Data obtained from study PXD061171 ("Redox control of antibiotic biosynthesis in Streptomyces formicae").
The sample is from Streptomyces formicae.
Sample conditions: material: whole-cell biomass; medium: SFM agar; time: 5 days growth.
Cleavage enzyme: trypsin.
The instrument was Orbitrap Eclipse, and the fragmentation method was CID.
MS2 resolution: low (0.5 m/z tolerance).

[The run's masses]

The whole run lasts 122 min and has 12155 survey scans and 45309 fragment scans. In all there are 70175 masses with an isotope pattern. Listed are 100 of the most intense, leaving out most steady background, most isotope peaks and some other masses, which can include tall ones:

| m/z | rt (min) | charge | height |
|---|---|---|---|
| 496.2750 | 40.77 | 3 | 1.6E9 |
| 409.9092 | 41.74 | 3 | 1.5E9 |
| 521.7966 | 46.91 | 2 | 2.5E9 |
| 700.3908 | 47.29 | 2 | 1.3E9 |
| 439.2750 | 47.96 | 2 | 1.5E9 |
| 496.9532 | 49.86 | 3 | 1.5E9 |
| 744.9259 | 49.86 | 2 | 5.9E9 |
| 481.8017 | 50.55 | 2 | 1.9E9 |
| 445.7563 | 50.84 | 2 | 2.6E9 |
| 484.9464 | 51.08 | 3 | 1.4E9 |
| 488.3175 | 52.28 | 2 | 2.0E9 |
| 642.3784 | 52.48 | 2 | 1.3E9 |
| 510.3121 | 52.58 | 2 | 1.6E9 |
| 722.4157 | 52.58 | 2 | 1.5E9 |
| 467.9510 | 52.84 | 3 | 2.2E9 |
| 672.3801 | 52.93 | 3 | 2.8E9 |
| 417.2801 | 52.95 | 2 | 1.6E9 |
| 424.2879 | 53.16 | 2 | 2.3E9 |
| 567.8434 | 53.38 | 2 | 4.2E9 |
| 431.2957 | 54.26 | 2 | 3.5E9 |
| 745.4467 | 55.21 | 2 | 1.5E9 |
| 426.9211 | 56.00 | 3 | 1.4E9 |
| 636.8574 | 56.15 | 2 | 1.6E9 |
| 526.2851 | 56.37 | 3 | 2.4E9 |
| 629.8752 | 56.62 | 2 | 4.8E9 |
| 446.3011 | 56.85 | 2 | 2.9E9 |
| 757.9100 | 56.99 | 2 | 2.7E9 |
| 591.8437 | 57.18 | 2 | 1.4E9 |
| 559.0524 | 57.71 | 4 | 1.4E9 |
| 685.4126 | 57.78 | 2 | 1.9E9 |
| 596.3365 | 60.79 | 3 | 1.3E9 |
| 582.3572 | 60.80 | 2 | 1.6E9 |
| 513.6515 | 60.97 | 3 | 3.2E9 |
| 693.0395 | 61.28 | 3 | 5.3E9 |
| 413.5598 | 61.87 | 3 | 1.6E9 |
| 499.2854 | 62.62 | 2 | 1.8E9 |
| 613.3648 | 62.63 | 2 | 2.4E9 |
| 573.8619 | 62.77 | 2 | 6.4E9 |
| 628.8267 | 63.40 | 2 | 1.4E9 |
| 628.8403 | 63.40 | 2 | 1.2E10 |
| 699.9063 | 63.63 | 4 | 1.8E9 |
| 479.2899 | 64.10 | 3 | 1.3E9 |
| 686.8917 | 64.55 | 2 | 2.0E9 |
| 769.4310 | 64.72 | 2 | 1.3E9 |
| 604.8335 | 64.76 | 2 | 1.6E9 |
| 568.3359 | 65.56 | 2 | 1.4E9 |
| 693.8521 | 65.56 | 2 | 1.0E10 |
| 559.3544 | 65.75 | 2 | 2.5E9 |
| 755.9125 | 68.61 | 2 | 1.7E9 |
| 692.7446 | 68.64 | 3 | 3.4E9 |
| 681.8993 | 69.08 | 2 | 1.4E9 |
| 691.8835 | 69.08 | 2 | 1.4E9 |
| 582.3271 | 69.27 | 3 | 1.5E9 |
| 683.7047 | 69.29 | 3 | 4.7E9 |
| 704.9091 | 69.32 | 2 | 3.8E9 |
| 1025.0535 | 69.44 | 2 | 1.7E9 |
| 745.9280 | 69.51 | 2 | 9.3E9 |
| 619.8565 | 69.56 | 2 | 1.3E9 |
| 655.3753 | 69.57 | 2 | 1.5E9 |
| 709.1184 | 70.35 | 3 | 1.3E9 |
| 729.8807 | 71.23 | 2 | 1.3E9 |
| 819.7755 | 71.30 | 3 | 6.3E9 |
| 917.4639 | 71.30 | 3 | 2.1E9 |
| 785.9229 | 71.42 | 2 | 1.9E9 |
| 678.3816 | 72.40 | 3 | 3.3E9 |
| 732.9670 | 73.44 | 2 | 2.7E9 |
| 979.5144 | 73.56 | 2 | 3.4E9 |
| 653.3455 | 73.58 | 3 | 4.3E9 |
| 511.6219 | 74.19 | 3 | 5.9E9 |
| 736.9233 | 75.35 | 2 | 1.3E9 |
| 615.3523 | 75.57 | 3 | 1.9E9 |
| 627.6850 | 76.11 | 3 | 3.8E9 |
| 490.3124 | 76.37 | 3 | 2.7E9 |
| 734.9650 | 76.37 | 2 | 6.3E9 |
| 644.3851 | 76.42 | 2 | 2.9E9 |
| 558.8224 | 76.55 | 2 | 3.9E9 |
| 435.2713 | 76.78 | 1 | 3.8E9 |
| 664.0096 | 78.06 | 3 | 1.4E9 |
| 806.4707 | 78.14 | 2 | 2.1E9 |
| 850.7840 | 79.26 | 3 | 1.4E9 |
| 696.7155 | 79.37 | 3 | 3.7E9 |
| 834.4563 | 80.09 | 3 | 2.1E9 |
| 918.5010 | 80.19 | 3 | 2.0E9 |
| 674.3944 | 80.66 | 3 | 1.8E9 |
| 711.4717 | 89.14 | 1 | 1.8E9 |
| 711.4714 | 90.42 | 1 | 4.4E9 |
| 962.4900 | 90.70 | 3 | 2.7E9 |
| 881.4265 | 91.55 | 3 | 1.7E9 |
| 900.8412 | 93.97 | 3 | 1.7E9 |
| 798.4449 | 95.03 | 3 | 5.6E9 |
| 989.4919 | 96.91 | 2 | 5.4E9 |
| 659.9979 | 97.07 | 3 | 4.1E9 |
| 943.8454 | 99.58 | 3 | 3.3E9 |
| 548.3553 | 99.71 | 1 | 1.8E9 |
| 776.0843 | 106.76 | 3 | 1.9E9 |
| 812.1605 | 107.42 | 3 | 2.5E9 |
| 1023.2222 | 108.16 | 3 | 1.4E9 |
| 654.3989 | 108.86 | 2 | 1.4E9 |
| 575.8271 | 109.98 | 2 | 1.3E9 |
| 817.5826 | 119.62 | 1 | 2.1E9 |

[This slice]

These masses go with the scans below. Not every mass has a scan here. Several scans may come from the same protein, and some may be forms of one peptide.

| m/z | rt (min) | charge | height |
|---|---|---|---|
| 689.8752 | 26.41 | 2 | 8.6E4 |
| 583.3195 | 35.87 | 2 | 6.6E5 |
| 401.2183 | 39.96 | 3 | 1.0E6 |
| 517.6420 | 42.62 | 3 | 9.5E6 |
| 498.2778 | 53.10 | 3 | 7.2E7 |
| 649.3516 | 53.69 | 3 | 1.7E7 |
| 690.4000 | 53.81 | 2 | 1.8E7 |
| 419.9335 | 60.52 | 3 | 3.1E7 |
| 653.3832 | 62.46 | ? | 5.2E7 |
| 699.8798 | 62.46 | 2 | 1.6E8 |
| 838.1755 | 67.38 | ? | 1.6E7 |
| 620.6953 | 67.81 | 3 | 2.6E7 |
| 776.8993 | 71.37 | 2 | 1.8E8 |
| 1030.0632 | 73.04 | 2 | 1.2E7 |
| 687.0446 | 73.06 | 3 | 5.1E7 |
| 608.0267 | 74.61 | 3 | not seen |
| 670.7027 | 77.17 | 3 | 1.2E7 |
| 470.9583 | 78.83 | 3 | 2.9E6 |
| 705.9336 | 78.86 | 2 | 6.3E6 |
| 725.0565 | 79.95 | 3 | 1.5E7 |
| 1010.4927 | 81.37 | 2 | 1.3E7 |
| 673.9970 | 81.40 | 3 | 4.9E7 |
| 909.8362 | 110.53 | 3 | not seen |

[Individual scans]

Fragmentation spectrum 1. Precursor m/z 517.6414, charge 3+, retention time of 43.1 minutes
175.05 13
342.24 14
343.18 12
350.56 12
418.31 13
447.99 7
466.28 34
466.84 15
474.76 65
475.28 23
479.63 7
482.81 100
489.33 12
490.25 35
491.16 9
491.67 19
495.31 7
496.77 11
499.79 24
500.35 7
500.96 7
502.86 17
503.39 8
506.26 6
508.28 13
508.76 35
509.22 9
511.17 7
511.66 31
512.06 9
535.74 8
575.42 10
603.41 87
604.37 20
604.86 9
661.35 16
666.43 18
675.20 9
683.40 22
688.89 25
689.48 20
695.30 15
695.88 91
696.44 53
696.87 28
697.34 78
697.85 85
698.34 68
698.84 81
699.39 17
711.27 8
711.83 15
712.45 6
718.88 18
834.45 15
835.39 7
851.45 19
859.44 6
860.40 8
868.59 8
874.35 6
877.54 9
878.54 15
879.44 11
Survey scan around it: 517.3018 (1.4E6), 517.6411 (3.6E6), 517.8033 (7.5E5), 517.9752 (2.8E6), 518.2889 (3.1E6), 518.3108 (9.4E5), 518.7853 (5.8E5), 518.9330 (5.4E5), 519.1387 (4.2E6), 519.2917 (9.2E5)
Fragment assignments:
* 175.05 = y1
* 343.18 = y3
* 683.40 = y6
* 342.24 = y6++
* 851.45 = y8
* 474.76 = y9++
* 490.25 = b2
* 603.41 = b3
* 868.59 = b6
* 604.86 = b9++
* 688.89 = b11++
* 834.45 = y8-NH3
* 575.42 = a3
* 511.66 = p-H2O+++
* 491.16 = b2 iso1
* 604.37 = b3 iso1
* 835.39 = y8-NH3 iso1
Peptide matches:
#1 [TMTpro]-GQLPPAPSRPAR (99%)
From: NADH-ubiquinone oxidoreductase chain C (KY5_4751, A0A291QDJ0)

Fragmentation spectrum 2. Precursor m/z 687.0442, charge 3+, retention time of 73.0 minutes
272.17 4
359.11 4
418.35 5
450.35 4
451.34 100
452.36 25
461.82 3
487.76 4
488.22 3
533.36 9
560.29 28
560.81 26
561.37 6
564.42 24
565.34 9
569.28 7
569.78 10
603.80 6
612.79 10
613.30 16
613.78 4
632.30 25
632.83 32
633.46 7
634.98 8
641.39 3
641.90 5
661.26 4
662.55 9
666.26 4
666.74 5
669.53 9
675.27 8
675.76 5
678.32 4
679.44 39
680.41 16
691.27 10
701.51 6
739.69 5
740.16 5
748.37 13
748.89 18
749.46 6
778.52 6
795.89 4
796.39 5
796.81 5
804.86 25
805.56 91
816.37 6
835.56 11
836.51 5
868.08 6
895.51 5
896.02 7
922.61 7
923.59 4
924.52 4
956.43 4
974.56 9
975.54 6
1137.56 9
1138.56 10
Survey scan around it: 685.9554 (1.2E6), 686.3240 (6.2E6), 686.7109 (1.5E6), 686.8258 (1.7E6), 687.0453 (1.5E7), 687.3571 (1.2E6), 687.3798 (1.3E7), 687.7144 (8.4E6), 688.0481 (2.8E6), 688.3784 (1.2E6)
Fragment assignments:
* 451.34 = y1
* 564.42 = y2
* 679.44 = y3
* 778.52 = y4
* 835.56 = y5
* 922.61 = y6
* 461.82 = y6++
* 418.35 = b1
* 533.36 = b2
* 701.51 = b4
* 816.37 = b5
* 974.56 = b7
* 487.76 = b7++
* 1137.56 = b8
* 569.78 = b8++
* 612.79 = b9++
* 641.39 = b10++
* 691.27 = b11++
* 748.37 = b12++
* 804.86 = b13++
* 560.29 = b8-H2O++
* 603.80 = b9-H2O++
* 632.30 = b10-H2O++
* 795.89 = b13-H2O++
* 452.36 = y1 iso1
* 565.34 = y2 iso1
* 680.41 = y3 iso1
* 836.51 = y5 iso1
* 923.59 = y6 iso1
* 975.54 = b7 iso1
Peptide matches:
#1 [TMTpro]-LDPADGTYSGVDIK[TMTpro] (99%)
From: Cyclohexadienyl dehydratase (KY5_0958c, A0A291Q3A5)

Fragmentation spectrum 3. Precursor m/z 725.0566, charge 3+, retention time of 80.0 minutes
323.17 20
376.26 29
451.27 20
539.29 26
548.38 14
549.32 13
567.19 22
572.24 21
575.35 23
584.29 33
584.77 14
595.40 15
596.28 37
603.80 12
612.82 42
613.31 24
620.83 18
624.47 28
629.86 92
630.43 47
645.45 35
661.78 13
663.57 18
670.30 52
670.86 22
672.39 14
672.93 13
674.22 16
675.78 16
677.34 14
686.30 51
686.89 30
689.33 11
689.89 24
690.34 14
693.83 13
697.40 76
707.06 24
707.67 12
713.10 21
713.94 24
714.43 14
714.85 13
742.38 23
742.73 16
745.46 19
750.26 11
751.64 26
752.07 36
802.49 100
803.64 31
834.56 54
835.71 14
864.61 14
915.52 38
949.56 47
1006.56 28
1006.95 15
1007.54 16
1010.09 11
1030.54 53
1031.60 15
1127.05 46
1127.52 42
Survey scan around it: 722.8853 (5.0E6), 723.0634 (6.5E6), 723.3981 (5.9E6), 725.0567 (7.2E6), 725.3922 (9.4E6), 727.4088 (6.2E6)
Fragment assignments:
* 575.35 = y5
* 745.46 = y7
* 802.49 = y8
* 915.52 = y9
* 1030.54 = y10
* 584.29 = y11++
* 612.82 = y12++
* 670.30 = y13++
* 624.47 = b3
* 834.56 = b5
* 949.56 = b6
* 1006.56 = b7
* 629.86 = b9++
* 686.30 = b10++
* 864.61 = b14++
* 620.83 = b9-H2O++
* 677.34 = b10-H2O++
* 539.29 = a2
* 596.28 = a3
* 803.64 = y8 iso1
* 835.71 = b5 iso1
* 1031.60 = y10 iso1
Peptide matches:
#1 [TMTpro]-YVGPIDGHDIGAVESALR (99%)
From: 1-deoxy-D-xylulose-5-phosphate synthase (dxs, A0A291QKB6)

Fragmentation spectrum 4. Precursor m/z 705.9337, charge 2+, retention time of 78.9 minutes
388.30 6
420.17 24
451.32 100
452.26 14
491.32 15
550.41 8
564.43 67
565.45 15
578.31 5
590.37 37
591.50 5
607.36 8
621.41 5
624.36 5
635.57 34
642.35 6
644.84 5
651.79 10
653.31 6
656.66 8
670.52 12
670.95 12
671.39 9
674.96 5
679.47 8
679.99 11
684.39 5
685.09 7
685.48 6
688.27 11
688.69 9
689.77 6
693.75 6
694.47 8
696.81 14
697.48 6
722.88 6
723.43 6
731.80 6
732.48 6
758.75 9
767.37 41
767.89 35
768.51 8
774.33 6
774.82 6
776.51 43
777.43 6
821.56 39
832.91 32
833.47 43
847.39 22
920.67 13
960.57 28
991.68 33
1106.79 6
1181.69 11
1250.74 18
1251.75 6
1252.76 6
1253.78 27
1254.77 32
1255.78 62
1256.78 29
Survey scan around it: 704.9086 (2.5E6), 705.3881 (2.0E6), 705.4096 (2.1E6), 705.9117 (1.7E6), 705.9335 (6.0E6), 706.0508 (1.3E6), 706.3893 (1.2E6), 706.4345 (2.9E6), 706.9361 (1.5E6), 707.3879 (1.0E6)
Fragment assignments:
* 451.32 = y1
* 564.43 = y2
* 635.57 = y3
* 821.56 = y4
* 920.67 = y5
* 991.68 = y6
* 420.17 = b1
* 491.32 = b2
* 590.37 = b3
* 776.51 = b4
* 847.39 = b5
* 960.57 = b6
* 696.81 = p-H2O++
* 452.26 = y1 iso1
* 565.45 = y2 iso1
* 591.50 = b3 iso1
* 777.43 = b4 iso1
Peptide matches:
#1 [TMTpro]-DAVWALK[TMTpro] (99%)
From: 4-alpha-glucanotransferase (KY5_2788c, A0A291Q8G0)

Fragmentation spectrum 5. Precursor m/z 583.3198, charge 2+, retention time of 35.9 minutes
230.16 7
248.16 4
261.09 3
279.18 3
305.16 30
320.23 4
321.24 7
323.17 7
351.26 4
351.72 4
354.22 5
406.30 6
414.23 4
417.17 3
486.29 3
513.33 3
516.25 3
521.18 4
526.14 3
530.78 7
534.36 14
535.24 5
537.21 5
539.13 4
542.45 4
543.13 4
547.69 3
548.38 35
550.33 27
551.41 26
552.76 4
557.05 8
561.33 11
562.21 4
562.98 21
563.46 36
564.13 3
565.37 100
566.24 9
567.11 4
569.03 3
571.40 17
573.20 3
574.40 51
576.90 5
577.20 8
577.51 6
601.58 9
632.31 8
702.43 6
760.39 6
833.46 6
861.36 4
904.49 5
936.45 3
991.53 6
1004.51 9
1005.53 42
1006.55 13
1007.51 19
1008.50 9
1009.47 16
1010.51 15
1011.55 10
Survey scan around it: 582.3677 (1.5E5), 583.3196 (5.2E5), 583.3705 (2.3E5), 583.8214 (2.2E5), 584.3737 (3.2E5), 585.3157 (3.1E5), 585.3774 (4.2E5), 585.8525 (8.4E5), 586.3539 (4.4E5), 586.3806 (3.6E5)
Fragment assignments:
* 632.31 = y6
* 760.39 = y7
* 406.30 = b1
* 534.36 = b2
* 702.43 = b4
* 833.46 = b5
* 904.49 = b6
* 991.53 = b7
* 516.25 = b2-H2O
* 574.40 = p-H2O++
Peptide matches:
#1 [TMTpro]-TQPAMASR (90%)
From: Phenylpropionate dioxygenase-related ring-hydroxylating dioxygenase, large terminal subunit (KY5_1142, A0A291Q322)

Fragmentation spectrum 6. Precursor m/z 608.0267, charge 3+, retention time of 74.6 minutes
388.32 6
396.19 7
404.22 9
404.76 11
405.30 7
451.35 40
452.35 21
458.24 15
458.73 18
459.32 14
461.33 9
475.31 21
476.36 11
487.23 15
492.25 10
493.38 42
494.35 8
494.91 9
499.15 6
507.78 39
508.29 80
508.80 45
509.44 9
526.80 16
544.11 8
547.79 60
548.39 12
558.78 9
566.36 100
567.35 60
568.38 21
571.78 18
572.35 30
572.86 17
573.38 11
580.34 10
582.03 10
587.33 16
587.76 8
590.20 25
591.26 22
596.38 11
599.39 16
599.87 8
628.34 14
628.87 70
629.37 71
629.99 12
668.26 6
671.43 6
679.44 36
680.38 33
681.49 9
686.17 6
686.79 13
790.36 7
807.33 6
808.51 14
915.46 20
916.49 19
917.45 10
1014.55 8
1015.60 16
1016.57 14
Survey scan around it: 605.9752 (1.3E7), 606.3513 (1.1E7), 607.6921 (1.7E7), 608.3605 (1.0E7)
Fragment assignments: no assignments
Peptide matches: unidentified

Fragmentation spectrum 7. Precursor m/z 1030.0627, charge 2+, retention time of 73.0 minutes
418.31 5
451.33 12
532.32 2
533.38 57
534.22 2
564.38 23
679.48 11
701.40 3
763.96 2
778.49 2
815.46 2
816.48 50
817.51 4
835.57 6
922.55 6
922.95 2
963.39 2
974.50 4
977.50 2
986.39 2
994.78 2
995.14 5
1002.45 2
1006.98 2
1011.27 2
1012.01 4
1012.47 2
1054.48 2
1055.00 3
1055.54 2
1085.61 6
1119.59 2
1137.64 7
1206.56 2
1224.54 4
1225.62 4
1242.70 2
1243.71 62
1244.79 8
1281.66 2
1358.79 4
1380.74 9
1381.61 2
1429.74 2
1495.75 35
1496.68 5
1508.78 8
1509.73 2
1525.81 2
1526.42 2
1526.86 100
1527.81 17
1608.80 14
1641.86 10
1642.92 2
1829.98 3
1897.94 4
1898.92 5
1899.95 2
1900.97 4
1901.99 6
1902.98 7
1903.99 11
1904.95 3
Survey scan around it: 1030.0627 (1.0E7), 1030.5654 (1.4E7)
The same neutral mass as scan 2, at another charge and at about the same time. Recurring here: scan 2's b7, b8, y1, y2, y3, y4, y5 and y6.
Fragment assignments:
* 451.33 = y1
* 564.38 = y2
* 679.48 = y3
* 778.49 = y4
* 835.57 = y5
* 922.55 = y6
* 1085.61 = y7
* 1243.71 = y9
* 1358.79 = y10
* 1526.86 = y12
* 1641.86 = y13
* 418.31 = b1
* 533.38 = b2
* 701.40 = b4
* 816.48 = b5
* 974.50 = b7
* 1137.64 = b8
* 1224.54 = b9
* 1281.66 = b10
* 1380.74 = b11
* 1495.75 = b12
* 1608.80 = b13
* 1225.62 = y9-H2O
* 1508.78 = y12-H2O
* 1119.59 = b8-H2O
* 534.22 = b2 iso1
* 1244.79 = y9 iso1
* 1381.61 = b11 iso1
* 1496.68 = b12 iso1
* 1527.81 = y12 iso1
* 1642.92 = y13 iso1
Peptide matches:
#1 [TMTpro]-LDPADGTYSGVDIK[TMTpro] (99%)
From: Cyclohexadienyl dehydratase (KY5_0958c, A0A291Q3A5)

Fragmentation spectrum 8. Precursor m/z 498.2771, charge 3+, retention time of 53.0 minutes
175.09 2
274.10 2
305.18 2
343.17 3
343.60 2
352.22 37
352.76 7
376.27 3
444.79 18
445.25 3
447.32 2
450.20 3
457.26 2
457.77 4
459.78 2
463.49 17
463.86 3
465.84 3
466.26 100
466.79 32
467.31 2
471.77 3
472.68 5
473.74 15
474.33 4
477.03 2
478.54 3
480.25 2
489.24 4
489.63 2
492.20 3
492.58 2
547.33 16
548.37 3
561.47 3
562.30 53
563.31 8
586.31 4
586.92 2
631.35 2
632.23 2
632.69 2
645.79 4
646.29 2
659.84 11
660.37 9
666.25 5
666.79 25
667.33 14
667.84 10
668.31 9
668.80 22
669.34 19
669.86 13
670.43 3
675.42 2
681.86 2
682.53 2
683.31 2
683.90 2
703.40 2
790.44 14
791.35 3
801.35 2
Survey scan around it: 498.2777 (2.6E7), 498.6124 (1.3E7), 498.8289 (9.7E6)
Fragment assignments:
* 450.20 = y4
* 547.33 = y5
* 703.40 = y6
* 352.22 = y6++
* 466.26 = y8++
* 447.32 = b2
* 562.30 = b3
* 790.44 = b5
* 473.74 = b6++
* 586.31 = b9++
* 659.84 = b10++
* 548.37 = y5 iso1
* 563.31 = b3 iso1
* 791.35 = b5 iso1
Peptide matches:
#1 [TMTpro]-AADLDRPGAFR (95%)
From: Phenylpropionate dioxygenase-related ring-hydroxylating dioxygenase, large terminal subunit (KY5_1142, A0A291Q322)

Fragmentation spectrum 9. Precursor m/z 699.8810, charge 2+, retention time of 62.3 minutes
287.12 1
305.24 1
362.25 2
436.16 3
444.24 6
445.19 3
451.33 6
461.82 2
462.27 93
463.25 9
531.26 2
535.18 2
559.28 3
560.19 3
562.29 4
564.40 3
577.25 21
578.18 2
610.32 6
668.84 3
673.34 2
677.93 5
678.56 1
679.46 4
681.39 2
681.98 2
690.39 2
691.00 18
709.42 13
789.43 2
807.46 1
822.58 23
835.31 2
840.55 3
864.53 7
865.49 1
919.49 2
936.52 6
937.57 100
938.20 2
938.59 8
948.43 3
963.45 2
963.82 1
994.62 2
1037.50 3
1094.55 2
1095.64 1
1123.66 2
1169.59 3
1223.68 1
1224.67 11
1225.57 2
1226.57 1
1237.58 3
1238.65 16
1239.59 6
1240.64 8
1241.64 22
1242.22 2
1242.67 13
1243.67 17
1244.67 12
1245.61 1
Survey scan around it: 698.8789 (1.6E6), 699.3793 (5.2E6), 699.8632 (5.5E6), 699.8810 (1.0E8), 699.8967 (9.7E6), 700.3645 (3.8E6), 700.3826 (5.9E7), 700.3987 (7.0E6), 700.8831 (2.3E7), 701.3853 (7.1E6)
Fragment assignments: no assignments
Peptide matches: unassigned

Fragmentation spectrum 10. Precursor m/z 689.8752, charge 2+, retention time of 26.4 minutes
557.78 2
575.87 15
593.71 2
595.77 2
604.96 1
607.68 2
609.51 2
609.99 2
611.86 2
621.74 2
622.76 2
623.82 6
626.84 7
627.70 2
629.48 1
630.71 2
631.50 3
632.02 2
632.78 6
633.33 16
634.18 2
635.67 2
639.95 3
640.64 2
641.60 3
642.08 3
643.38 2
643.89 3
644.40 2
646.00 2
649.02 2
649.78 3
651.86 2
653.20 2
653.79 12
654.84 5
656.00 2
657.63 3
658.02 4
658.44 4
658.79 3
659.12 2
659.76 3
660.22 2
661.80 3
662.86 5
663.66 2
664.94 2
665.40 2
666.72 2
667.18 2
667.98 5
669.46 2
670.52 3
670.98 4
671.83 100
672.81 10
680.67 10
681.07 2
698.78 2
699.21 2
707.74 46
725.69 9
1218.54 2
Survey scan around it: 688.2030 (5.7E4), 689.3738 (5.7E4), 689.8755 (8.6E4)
Fragment assignments: no assignments
Peptide matches: no reliable match

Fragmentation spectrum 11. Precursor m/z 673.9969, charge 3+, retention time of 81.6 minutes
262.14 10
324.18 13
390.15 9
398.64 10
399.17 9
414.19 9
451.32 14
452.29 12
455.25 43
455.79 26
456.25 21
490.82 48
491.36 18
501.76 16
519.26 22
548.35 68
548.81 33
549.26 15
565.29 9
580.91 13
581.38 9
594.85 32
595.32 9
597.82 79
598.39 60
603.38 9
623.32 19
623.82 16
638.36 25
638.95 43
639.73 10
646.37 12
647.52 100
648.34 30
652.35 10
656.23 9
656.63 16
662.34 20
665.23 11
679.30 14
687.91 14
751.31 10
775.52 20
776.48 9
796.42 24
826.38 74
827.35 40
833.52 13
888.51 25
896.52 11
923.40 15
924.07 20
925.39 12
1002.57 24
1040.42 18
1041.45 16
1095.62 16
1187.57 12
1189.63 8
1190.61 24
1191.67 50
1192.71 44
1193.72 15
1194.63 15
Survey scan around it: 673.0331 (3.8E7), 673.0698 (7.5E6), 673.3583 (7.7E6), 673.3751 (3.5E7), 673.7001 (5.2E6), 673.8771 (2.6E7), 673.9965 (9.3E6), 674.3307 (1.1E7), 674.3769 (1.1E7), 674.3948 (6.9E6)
Fragment assignments:
* 262.14 = y2
* 390.15 = y3
* 519.26 = y4
* 679.30 = y5
* 826.38 = y6
* 925.39 = y7
* 1040.42 = y8
* 796.42 = b4
* 1095.62 = b7
* 548.35 = b7++
* 597.82 = b8++
* 751.31 = b10++
* 923.40 = b13++
* 662.34 = y5-NH3 or b9-H2O++
* 827.35 = y6 iso1
Peptide matches:
#1 [TMTpro]-EAYQLADVFC[Carbamidomethyl]EQSR (90%)
From: Butyryl-CoA dehydrogenase (KY5_5837, A0A291QHD7)

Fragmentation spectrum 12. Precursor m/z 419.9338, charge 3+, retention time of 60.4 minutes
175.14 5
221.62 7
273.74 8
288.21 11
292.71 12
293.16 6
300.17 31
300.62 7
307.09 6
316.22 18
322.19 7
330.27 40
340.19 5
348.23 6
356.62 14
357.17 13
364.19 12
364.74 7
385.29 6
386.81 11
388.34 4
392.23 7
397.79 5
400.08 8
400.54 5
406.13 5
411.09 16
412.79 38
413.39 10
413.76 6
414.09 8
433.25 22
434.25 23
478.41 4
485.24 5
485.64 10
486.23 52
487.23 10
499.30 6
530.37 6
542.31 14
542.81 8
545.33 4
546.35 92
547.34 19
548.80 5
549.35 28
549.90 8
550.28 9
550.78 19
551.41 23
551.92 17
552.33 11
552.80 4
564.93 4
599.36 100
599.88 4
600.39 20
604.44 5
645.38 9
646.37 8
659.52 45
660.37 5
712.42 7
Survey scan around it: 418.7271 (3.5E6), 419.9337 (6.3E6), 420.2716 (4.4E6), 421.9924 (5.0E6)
Fragment assignments:
* 175.14 = y1
* 486.23 = y4
* 599.36 = y5
* 300.17 = y5++
* 364.19 = y7++
* 412.79 = y8++
* 434.25 = b1
* 659.52 = b4
* 330.27 = b4++
* 386.81 = b5++
* 542.31 = b8++
* 406.13 = a1
* 487.23 = y4 iso1
* 660.37 = b4 iso1
Peptide matches:
#1 [TMTpro]-EPGAIVIVR (99%)
From: ABM domain-containing protein (KY5_1827c, A0A291Q5S8)

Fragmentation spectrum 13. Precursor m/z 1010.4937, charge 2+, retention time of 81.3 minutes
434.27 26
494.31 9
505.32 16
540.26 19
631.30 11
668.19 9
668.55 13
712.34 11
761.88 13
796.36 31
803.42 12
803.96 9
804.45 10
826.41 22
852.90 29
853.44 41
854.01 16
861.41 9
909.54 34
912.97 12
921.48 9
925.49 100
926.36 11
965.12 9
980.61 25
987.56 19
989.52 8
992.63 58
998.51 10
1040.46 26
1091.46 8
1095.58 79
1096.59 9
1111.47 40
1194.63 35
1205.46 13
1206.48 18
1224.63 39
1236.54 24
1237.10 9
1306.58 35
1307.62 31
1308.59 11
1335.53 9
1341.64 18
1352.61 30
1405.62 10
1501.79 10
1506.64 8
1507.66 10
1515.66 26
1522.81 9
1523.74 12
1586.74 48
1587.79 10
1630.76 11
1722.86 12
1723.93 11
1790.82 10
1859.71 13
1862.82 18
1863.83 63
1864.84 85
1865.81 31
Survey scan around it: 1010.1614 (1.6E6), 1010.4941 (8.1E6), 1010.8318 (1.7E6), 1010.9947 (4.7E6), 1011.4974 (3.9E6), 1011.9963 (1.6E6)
The same neutral mass as scan 11, in a different charge state and at about the same time. The peaks in common include scan 11's b4, b7, y6, y7 and y8.
Fragment assignments:
* 826.41 = y6
* 925.49 = y7
* 1040.46 = y8
* 1111.47 = y9
* 1224.63 = y10
* 1352.61 = y11
* 1515.66 = y12
* 1586.74 = y13
* 434.27 = b1
* 505.32 = b2
* 796.36 = b4
* 909.54 = b5
* 980.61 = b6
* 1095.58 = b7
* 1194.63 = b8
* 1341.64 = b9
* 1501.79 = b10
* 1630.76 = b11
* 926.36 = y7 iso1
* 1096.59 = b7 iso1
* 1587.79 = y13 iso1
Peptide matches:
#1 [TMTpro]-EAYQLADVFC[Carbamidomethyl]EQSR (99%)
From: Butyryl-CoA dehydrogenase (KY5_5837, A0A291QHD7)

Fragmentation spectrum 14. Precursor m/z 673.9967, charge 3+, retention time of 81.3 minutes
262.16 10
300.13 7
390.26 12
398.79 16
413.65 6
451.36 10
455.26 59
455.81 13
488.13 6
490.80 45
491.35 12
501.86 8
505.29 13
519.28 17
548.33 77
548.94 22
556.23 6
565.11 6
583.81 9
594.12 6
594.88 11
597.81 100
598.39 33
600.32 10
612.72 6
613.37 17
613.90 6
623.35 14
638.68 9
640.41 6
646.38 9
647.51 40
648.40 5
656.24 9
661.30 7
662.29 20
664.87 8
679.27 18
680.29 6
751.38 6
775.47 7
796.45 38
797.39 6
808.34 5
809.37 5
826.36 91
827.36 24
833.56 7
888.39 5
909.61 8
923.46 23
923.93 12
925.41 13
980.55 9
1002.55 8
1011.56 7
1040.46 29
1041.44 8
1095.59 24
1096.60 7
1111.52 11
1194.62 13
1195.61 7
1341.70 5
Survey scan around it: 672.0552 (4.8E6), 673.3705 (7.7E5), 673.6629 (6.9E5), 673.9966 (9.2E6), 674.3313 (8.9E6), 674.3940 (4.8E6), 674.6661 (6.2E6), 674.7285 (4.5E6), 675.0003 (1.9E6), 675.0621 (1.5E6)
Same precursor as scan 11 and at about the same time. Recurring here: scan 11's b13++, y2, y3, y4, y5, y6, y7 and y8.
Fragment assignments:
* 262.16 = y2
* 390.26 = y3
* 519.28 = y4
* 679.27 = y5
* 826.36 = y6
* 413.65 = y6++
* 925.41 = y7
* 1040.46 = y8
* 1111.52 = y9
* 556.23 = y9++
* 612.72 = y10++
* 505.29 = b2
* 796.45 = b4
* 398.79 = b4++
* 909.61 = b5
* 455.26 = b5++
* 980.55 = b6
* 490.80 = b6++
* 1095.59 = b7
* 548.33 = b7++
* 1194.62 = b8
* 597.81 = b8++
* 1341.70 = b9
* 751.38 = b10++
* 923.46 = b13++
* 661.30 = y5-H2O
* 808.34 = y6-H2O
* 640.41 = a3
* 662.29 = y5-NH3 or b9-H2O++
* 680.29 = y5 iso1
* 797.39 = b4 iso1
* 827.36 = y6 iso1
* 1041.44 = y8 iso1
* 1096.60 = b7 iso1
* 1195.61 = b8 iso1
Peptide matches:
#1 [TMTpro]-EAYQLADVFC[Carbamidomethyl]EQSR (99%)
From: Butyryl-CoA dehydrogenase (KY5_5837, A0A291QHD7)

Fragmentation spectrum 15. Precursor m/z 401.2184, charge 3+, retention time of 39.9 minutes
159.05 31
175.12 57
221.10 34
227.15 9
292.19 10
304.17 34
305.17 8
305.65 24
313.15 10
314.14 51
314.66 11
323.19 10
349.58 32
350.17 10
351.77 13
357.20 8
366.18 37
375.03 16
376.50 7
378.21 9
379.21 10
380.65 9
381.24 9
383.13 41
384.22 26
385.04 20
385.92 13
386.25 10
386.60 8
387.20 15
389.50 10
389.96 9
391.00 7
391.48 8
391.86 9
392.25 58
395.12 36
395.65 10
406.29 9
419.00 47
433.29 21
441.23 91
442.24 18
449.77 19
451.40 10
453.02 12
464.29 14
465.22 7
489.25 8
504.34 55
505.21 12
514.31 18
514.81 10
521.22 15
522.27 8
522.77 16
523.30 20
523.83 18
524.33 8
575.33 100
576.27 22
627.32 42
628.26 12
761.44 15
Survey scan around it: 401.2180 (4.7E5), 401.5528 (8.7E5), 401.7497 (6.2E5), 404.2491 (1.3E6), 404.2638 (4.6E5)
Fragment assignments:
* 175.12 = y1
* 304.17 = y2
* 441.23 = y3
* 221.10 = y3++
* 627.32 = y4
* 314.14 = y4++
* 349.58 = y5++
* 433.29 = b2
* 504.34 = b3
* 575.33 = b4
* 761.44 = b5
* 381.24 = b5++
* 449.77 = b6++
* 514.31 = b7++
* 159.05 = imm. W
* 442.24 = y3 iso1
* 505.21 = b3 iso1
* 576.27 = b4 iso1
* 628.26 = y4 iso1
Peptide matches:
#1 [TMTpro]-AGAAWHER (99%)
From: NADH-ubiquinone oxidoreductase chain C (KY5_4751, A0A291QDJ0)

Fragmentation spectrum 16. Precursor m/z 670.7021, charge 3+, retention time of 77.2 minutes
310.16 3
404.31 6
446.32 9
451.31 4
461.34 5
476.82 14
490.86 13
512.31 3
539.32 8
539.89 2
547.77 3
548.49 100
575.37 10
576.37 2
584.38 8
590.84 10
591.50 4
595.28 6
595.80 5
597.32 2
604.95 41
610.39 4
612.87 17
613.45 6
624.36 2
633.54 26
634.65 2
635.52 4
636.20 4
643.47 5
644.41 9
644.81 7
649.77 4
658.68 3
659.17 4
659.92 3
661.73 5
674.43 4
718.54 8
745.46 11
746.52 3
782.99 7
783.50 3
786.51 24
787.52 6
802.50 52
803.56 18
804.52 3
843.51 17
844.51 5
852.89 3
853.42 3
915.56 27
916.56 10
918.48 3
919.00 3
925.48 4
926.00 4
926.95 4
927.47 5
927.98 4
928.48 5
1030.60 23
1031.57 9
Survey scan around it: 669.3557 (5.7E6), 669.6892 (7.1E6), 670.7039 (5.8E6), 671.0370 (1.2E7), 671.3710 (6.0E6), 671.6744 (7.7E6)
Relative to scan 3, this peptide measures about 163.06 Da lighter. Shared peaks include scan 3's y5, y7, y8, y9, y10, y11++ and y12++. Moved by the same mass, divided by the ion's charge: that scan's b3 to 461.34 (b2 here), b6 to 786.51 (b5 here), b7 to 843.51 (b6 here), b9++ to 548.49 (b8++ here), b10++ to 604.95 (b9++ here).
Fragment assignments:
* 446.32 = y4
* 575.37 = y5
* 674.43 = y6
* 745.46 = y7
* 802.50 = y8
* 915.56 = y9
* 1030.60 = y10
* 584.38 = y11++
* 612.87 = y12++
* 404.31 = b1
* 461.34 = b2
* 786.51 = b5
* 843.51 = b6
* 490.86 = b7++
* 548.49 = b8++
* 604.95 = b9++
* 633.54 = b10++
* 718.54 = b12++
* 782.99 = b13++
* 576.37 = y5 iso1
* 746.52 = y7 iso1
* 787.52 = b5 iso1
* 803.56 = y8 iso1
* 844.51 = b6 iso1
* 916.56 = y9 iso1
* 1031.57 = y10 iso1
Peptide matches:
#1 [TMTpro]-VGPIDGHDIGAVESALR (99%)
From: 1-deoxy-D-xylulose-5-phosphate synthase (dxs, A0A291QKB6)

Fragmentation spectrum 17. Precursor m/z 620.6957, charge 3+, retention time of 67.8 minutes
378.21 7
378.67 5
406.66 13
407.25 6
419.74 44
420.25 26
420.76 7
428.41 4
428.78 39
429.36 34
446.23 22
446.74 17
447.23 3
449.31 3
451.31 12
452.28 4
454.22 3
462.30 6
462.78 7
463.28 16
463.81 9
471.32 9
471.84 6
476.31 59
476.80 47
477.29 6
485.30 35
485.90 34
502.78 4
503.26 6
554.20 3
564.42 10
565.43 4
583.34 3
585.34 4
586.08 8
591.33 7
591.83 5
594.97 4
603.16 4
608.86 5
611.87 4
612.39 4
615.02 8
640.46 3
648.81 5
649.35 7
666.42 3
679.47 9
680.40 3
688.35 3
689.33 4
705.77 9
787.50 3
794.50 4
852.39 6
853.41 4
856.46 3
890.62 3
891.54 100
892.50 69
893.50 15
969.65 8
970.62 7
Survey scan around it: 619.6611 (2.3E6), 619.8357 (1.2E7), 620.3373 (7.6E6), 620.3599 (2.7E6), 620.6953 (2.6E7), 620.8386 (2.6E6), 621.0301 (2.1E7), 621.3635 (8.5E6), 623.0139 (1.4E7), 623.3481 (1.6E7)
Fragment assignments:
* 451.31 = y1
* 564.42 = y2
* 679.47 = y3
* 794.50 = y4
* 891.54 = y5
* 446.23 = y5++
* 502.78 = y6++
* 856.46 = b5
* 428.78 = b5++
* 969.65 = b6
* 485.30 = b6++
* 591.33 = b8++
* 705.77 = b10++
* 471.32 = b2-H2O
* 419.74 = b5-H2O++
* 476.31 = b6-H2O++
* 615.02 = p-H2O+++
* 452.28 = y1 iso1
* 565.43 = y2 iso1
* 680.40 = y3 iso1
* 892.50 = y5 iso1
Peptide matches:
#1 [TMTpro]-ALEHTIPDDLK[TMTpro] (99%)
From: Putative ATP-dependent helicase (KY5_0529, A0A291Q215)

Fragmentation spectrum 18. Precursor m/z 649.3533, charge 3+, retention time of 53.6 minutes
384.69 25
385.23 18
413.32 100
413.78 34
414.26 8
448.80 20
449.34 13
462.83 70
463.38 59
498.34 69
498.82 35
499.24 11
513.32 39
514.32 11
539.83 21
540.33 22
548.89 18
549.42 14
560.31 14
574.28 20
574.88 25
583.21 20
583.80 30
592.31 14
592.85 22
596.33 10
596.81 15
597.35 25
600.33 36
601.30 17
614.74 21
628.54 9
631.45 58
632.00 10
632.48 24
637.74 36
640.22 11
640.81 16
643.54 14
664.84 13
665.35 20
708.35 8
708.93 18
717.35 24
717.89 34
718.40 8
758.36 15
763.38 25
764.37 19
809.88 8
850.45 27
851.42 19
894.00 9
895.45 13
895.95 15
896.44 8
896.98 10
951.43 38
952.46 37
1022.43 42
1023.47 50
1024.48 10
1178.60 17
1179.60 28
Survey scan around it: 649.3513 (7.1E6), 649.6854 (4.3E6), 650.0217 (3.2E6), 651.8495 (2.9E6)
Fragment assignments:
* 513.32 = y5
* 600.33 = y6
* 763.38 = y7
* 850.45 = y8
* 951.43 = y9
* 1022.43 = y10
* 1178.60 = y12
* 560.31 = b3
* 631.45 = b4
* 413.32 = b6++
* 462.83 = b7++
* 498.34 = b8++
* 548.89 = b9++
* 592.31 = b10++
* 717.35 = b12++
* 539.83 = b9-H2O++
* 708.35 = b12-H2O++
* 643.54 = p-H2O+++
* 514.32 = y5 iso1
* 601.30 = y6 iso1
* 851.42 = y8 iso1
Peptide matches:
#1 [TMTpro]-LAAAHGVATSYSPSPGR (99%)
From: 4-alpha-glucanotransferase (KY5_2788c, A0A291Q8G0)

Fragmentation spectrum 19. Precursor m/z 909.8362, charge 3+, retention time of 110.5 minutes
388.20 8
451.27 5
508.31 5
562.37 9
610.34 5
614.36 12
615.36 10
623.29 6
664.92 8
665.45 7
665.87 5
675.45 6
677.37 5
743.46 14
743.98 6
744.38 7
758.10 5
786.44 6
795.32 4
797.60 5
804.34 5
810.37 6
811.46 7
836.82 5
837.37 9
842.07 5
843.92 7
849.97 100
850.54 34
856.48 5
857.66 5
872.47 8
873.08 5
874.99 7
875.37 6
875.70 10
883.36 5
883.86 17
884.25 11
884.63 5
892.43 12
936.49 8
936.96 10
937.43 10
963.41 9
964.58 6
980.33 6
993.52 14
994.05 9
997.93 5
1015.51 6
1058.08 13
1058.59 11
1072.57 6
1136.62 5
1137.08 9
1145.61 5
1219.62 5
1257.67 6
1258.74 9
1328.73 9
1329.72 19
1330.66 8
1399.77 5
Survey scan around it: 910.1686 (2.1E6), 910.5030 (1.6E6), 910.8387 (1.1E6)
Fragment assignments: no assignments
Peptide matches: unknown

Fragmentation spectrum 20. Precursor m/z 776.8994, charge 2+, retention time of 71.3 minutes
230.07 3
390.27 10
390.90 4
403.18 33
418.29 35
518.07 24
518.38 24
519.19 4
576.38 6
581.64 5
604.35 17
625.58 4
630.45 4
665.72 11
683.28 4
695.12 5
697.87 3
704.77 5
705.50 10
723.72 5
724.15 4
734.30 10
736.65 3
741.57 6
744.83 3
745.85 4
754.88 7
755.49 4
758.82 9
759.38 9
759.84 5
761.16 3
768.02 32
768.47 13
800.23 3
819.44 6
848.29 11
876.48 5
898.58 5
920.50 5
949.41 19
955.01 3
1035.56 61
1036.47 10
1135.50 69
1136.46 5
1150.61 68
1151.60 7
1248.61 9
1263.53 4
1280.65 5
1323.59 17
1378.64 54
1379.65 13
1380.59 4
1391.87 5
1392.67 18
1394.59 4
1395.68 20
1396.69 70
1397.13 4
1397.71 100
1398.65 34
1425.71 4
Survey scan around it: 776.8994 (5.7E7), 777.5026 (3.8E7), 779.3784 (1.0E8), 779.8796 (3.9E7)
Fragment assignments:
* 403.18 = y3
* 518.07 = y4
* 734.30 = y6
* 848.29 = y7
* 949.41 = y8
* 1135.50 = y9
* 418.29 = b1
* 604.35 = b2
* 705.50 = b3
* 819.44 = b4
* 920.50 = b5
* 1035.56 = b6
* 1150.61 = b7
* 1263.53 = b8
* 1378.64 = b9
* 390.27 = a1
* 576.38 = a2
* 768.02 = p-H2O++
* 1036.47 = b6 iso1
* 1136.46 = y9 iso1
* 1151.60 = b7 iso1
* 1379.65 = b9 iso1
Peptide matches:
#1 [TMTpro]-LWTNTDDLDR (99%)
From: Butyryl-CoA dehydrogenase (KY5_5837, A0A291QHD7)

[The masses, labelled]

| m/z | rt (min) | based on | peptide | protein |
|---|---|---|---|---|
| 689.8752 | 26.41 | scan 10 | no label | - |
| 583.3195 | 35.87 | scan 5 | [TMTpro]-TQPAMASR | Phenylpropionate dioxygenase-related ring-hydroxylating dioxygenase, large terminal subunit (A0A291Q322) |
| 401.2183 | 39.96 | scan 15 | [TMTpro]-AGAAWHER | NADH-ubiquinone oxidoreductase chain C (A0A291QDJ0) |
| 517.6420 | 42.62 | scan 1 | [TMTpro]-GQLPPAPSRPAR | NADH-ubiquinone oxidoreductase chain C (A0A291QDJ0) |
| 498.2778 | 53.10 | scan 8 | [TMTpro]-AADLDRPGAFR | Phenylpropionate dioxygenase-related ring-hydroxylating dioxygenase, large terminal subunit (A0A291Q322) |
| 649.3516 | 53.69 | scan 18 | [TMTpro]-LAAAHGVATSYSPSPGR | 4-alpha-glucanotransferase (A0A291Q8G0) |
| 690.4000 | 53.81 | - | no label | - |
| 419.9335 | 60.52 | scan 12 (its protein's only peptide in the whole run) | [TMTpro]-EPGAIVIVR | ABM domain-containing protein (A0A291Q5S8) (rests on one peptide) |
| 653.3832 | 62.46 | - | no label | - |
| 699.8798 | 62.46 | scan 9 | no label | - |
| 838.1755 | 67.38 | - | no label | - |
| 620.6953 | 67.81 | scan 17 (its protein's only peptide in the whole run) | [TMTpro]-ALEHTIPDDLK[TMTpro] | Putative ATP-dependent helicase (A0A291Q215) (rests on one peptide) |
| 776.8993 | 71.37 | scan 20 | [TMTpro]-LWTNTDDLDR | Butyryl-CoA dehydrogenase (A0A291QHD7) |
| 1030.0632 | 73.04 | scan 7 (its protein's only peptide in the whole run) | [TMTpro]-LDPADGTYSGVDIK[TMTpro] | Cyclohexadienyl dehydratase (A0A291Q3A5) (rests on one peptide) |
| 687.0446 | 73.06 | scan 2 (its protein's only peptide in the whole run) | [TMTpro]-LDPADGTYSGVDIK[TMTpro] | Cyclohexadienyl dehydratase (A0A291Q3A5) (rests on one peptide) |
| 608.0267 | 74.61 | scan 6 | no label | - |
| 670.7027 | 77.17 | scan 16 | [TMTpro]-VGPIDGHDIGAVESALR | dxs |
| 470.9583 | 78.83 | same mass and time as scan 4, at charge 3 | [TMTpro]-DAVWALK[TMTpro] | 4-alpha-glucanotransferase (A0A291Q8G0) |
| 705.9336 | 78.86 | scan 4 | [TMTpro]-DAVWALK[TMTpro] | 4-alpha-glucanotransferase (A0A291Q8G0) |
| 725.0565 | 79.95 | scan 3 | [TMTpro]-YVGPIDGHDIGAVESALR | dxs |
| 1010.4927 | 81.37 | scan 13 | [TMTpro]-EAYQLADVFC[Carbamidomethyl]EQSR | Butyryl-CoA dehydrogenase (A0A291QHD7) |
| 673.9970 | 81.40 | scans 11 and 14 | [TMTpro]-EAYQLADVFC[Carbamidomethyl]EQSR | Butyryl-CoA dehydrogenase (A0A291QHD7) |
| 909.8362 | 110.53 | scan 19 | no label | - |

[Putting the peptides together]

- Scans 1 and 15: 2 peptides of NADH-ubiquinone oxidoreductase chain C (KY5_4751, A0A291QDJ0). These scans cover residues 100-107 and 186-197 of its 345 residues.
- Scans 3 and 16: 2 peptides of 1-deoxy-D-xylulose-5-phosphate synthase (dxs, A0A291QKB6). These scans cover residues 247-264 of its 636 residues.
- Scans 4 and 18: 2 peptides of 4-alpha-glucanotransferase (KY5_2788c, A0A291Q8G0). These scans cover residues 6-22 and 267-273 of its 712 residues.
- Scans 5 and 8: 2 peptides of Phenylpropionate dioxygenase-related ring-hydroxylating dioxygenase, large terminal subunit (KY5_1142, A0A291Q322). These scans cover residues 43-53 and 338-345 of its 374 residues.
- Scans 11, 13, 14 and 20: 2 peptides of Butyryl-CoA dehydrogenase (KY5_5837, A0A291QHD7). These scans cover residues 571-584 and 594-603 of its 649 residues.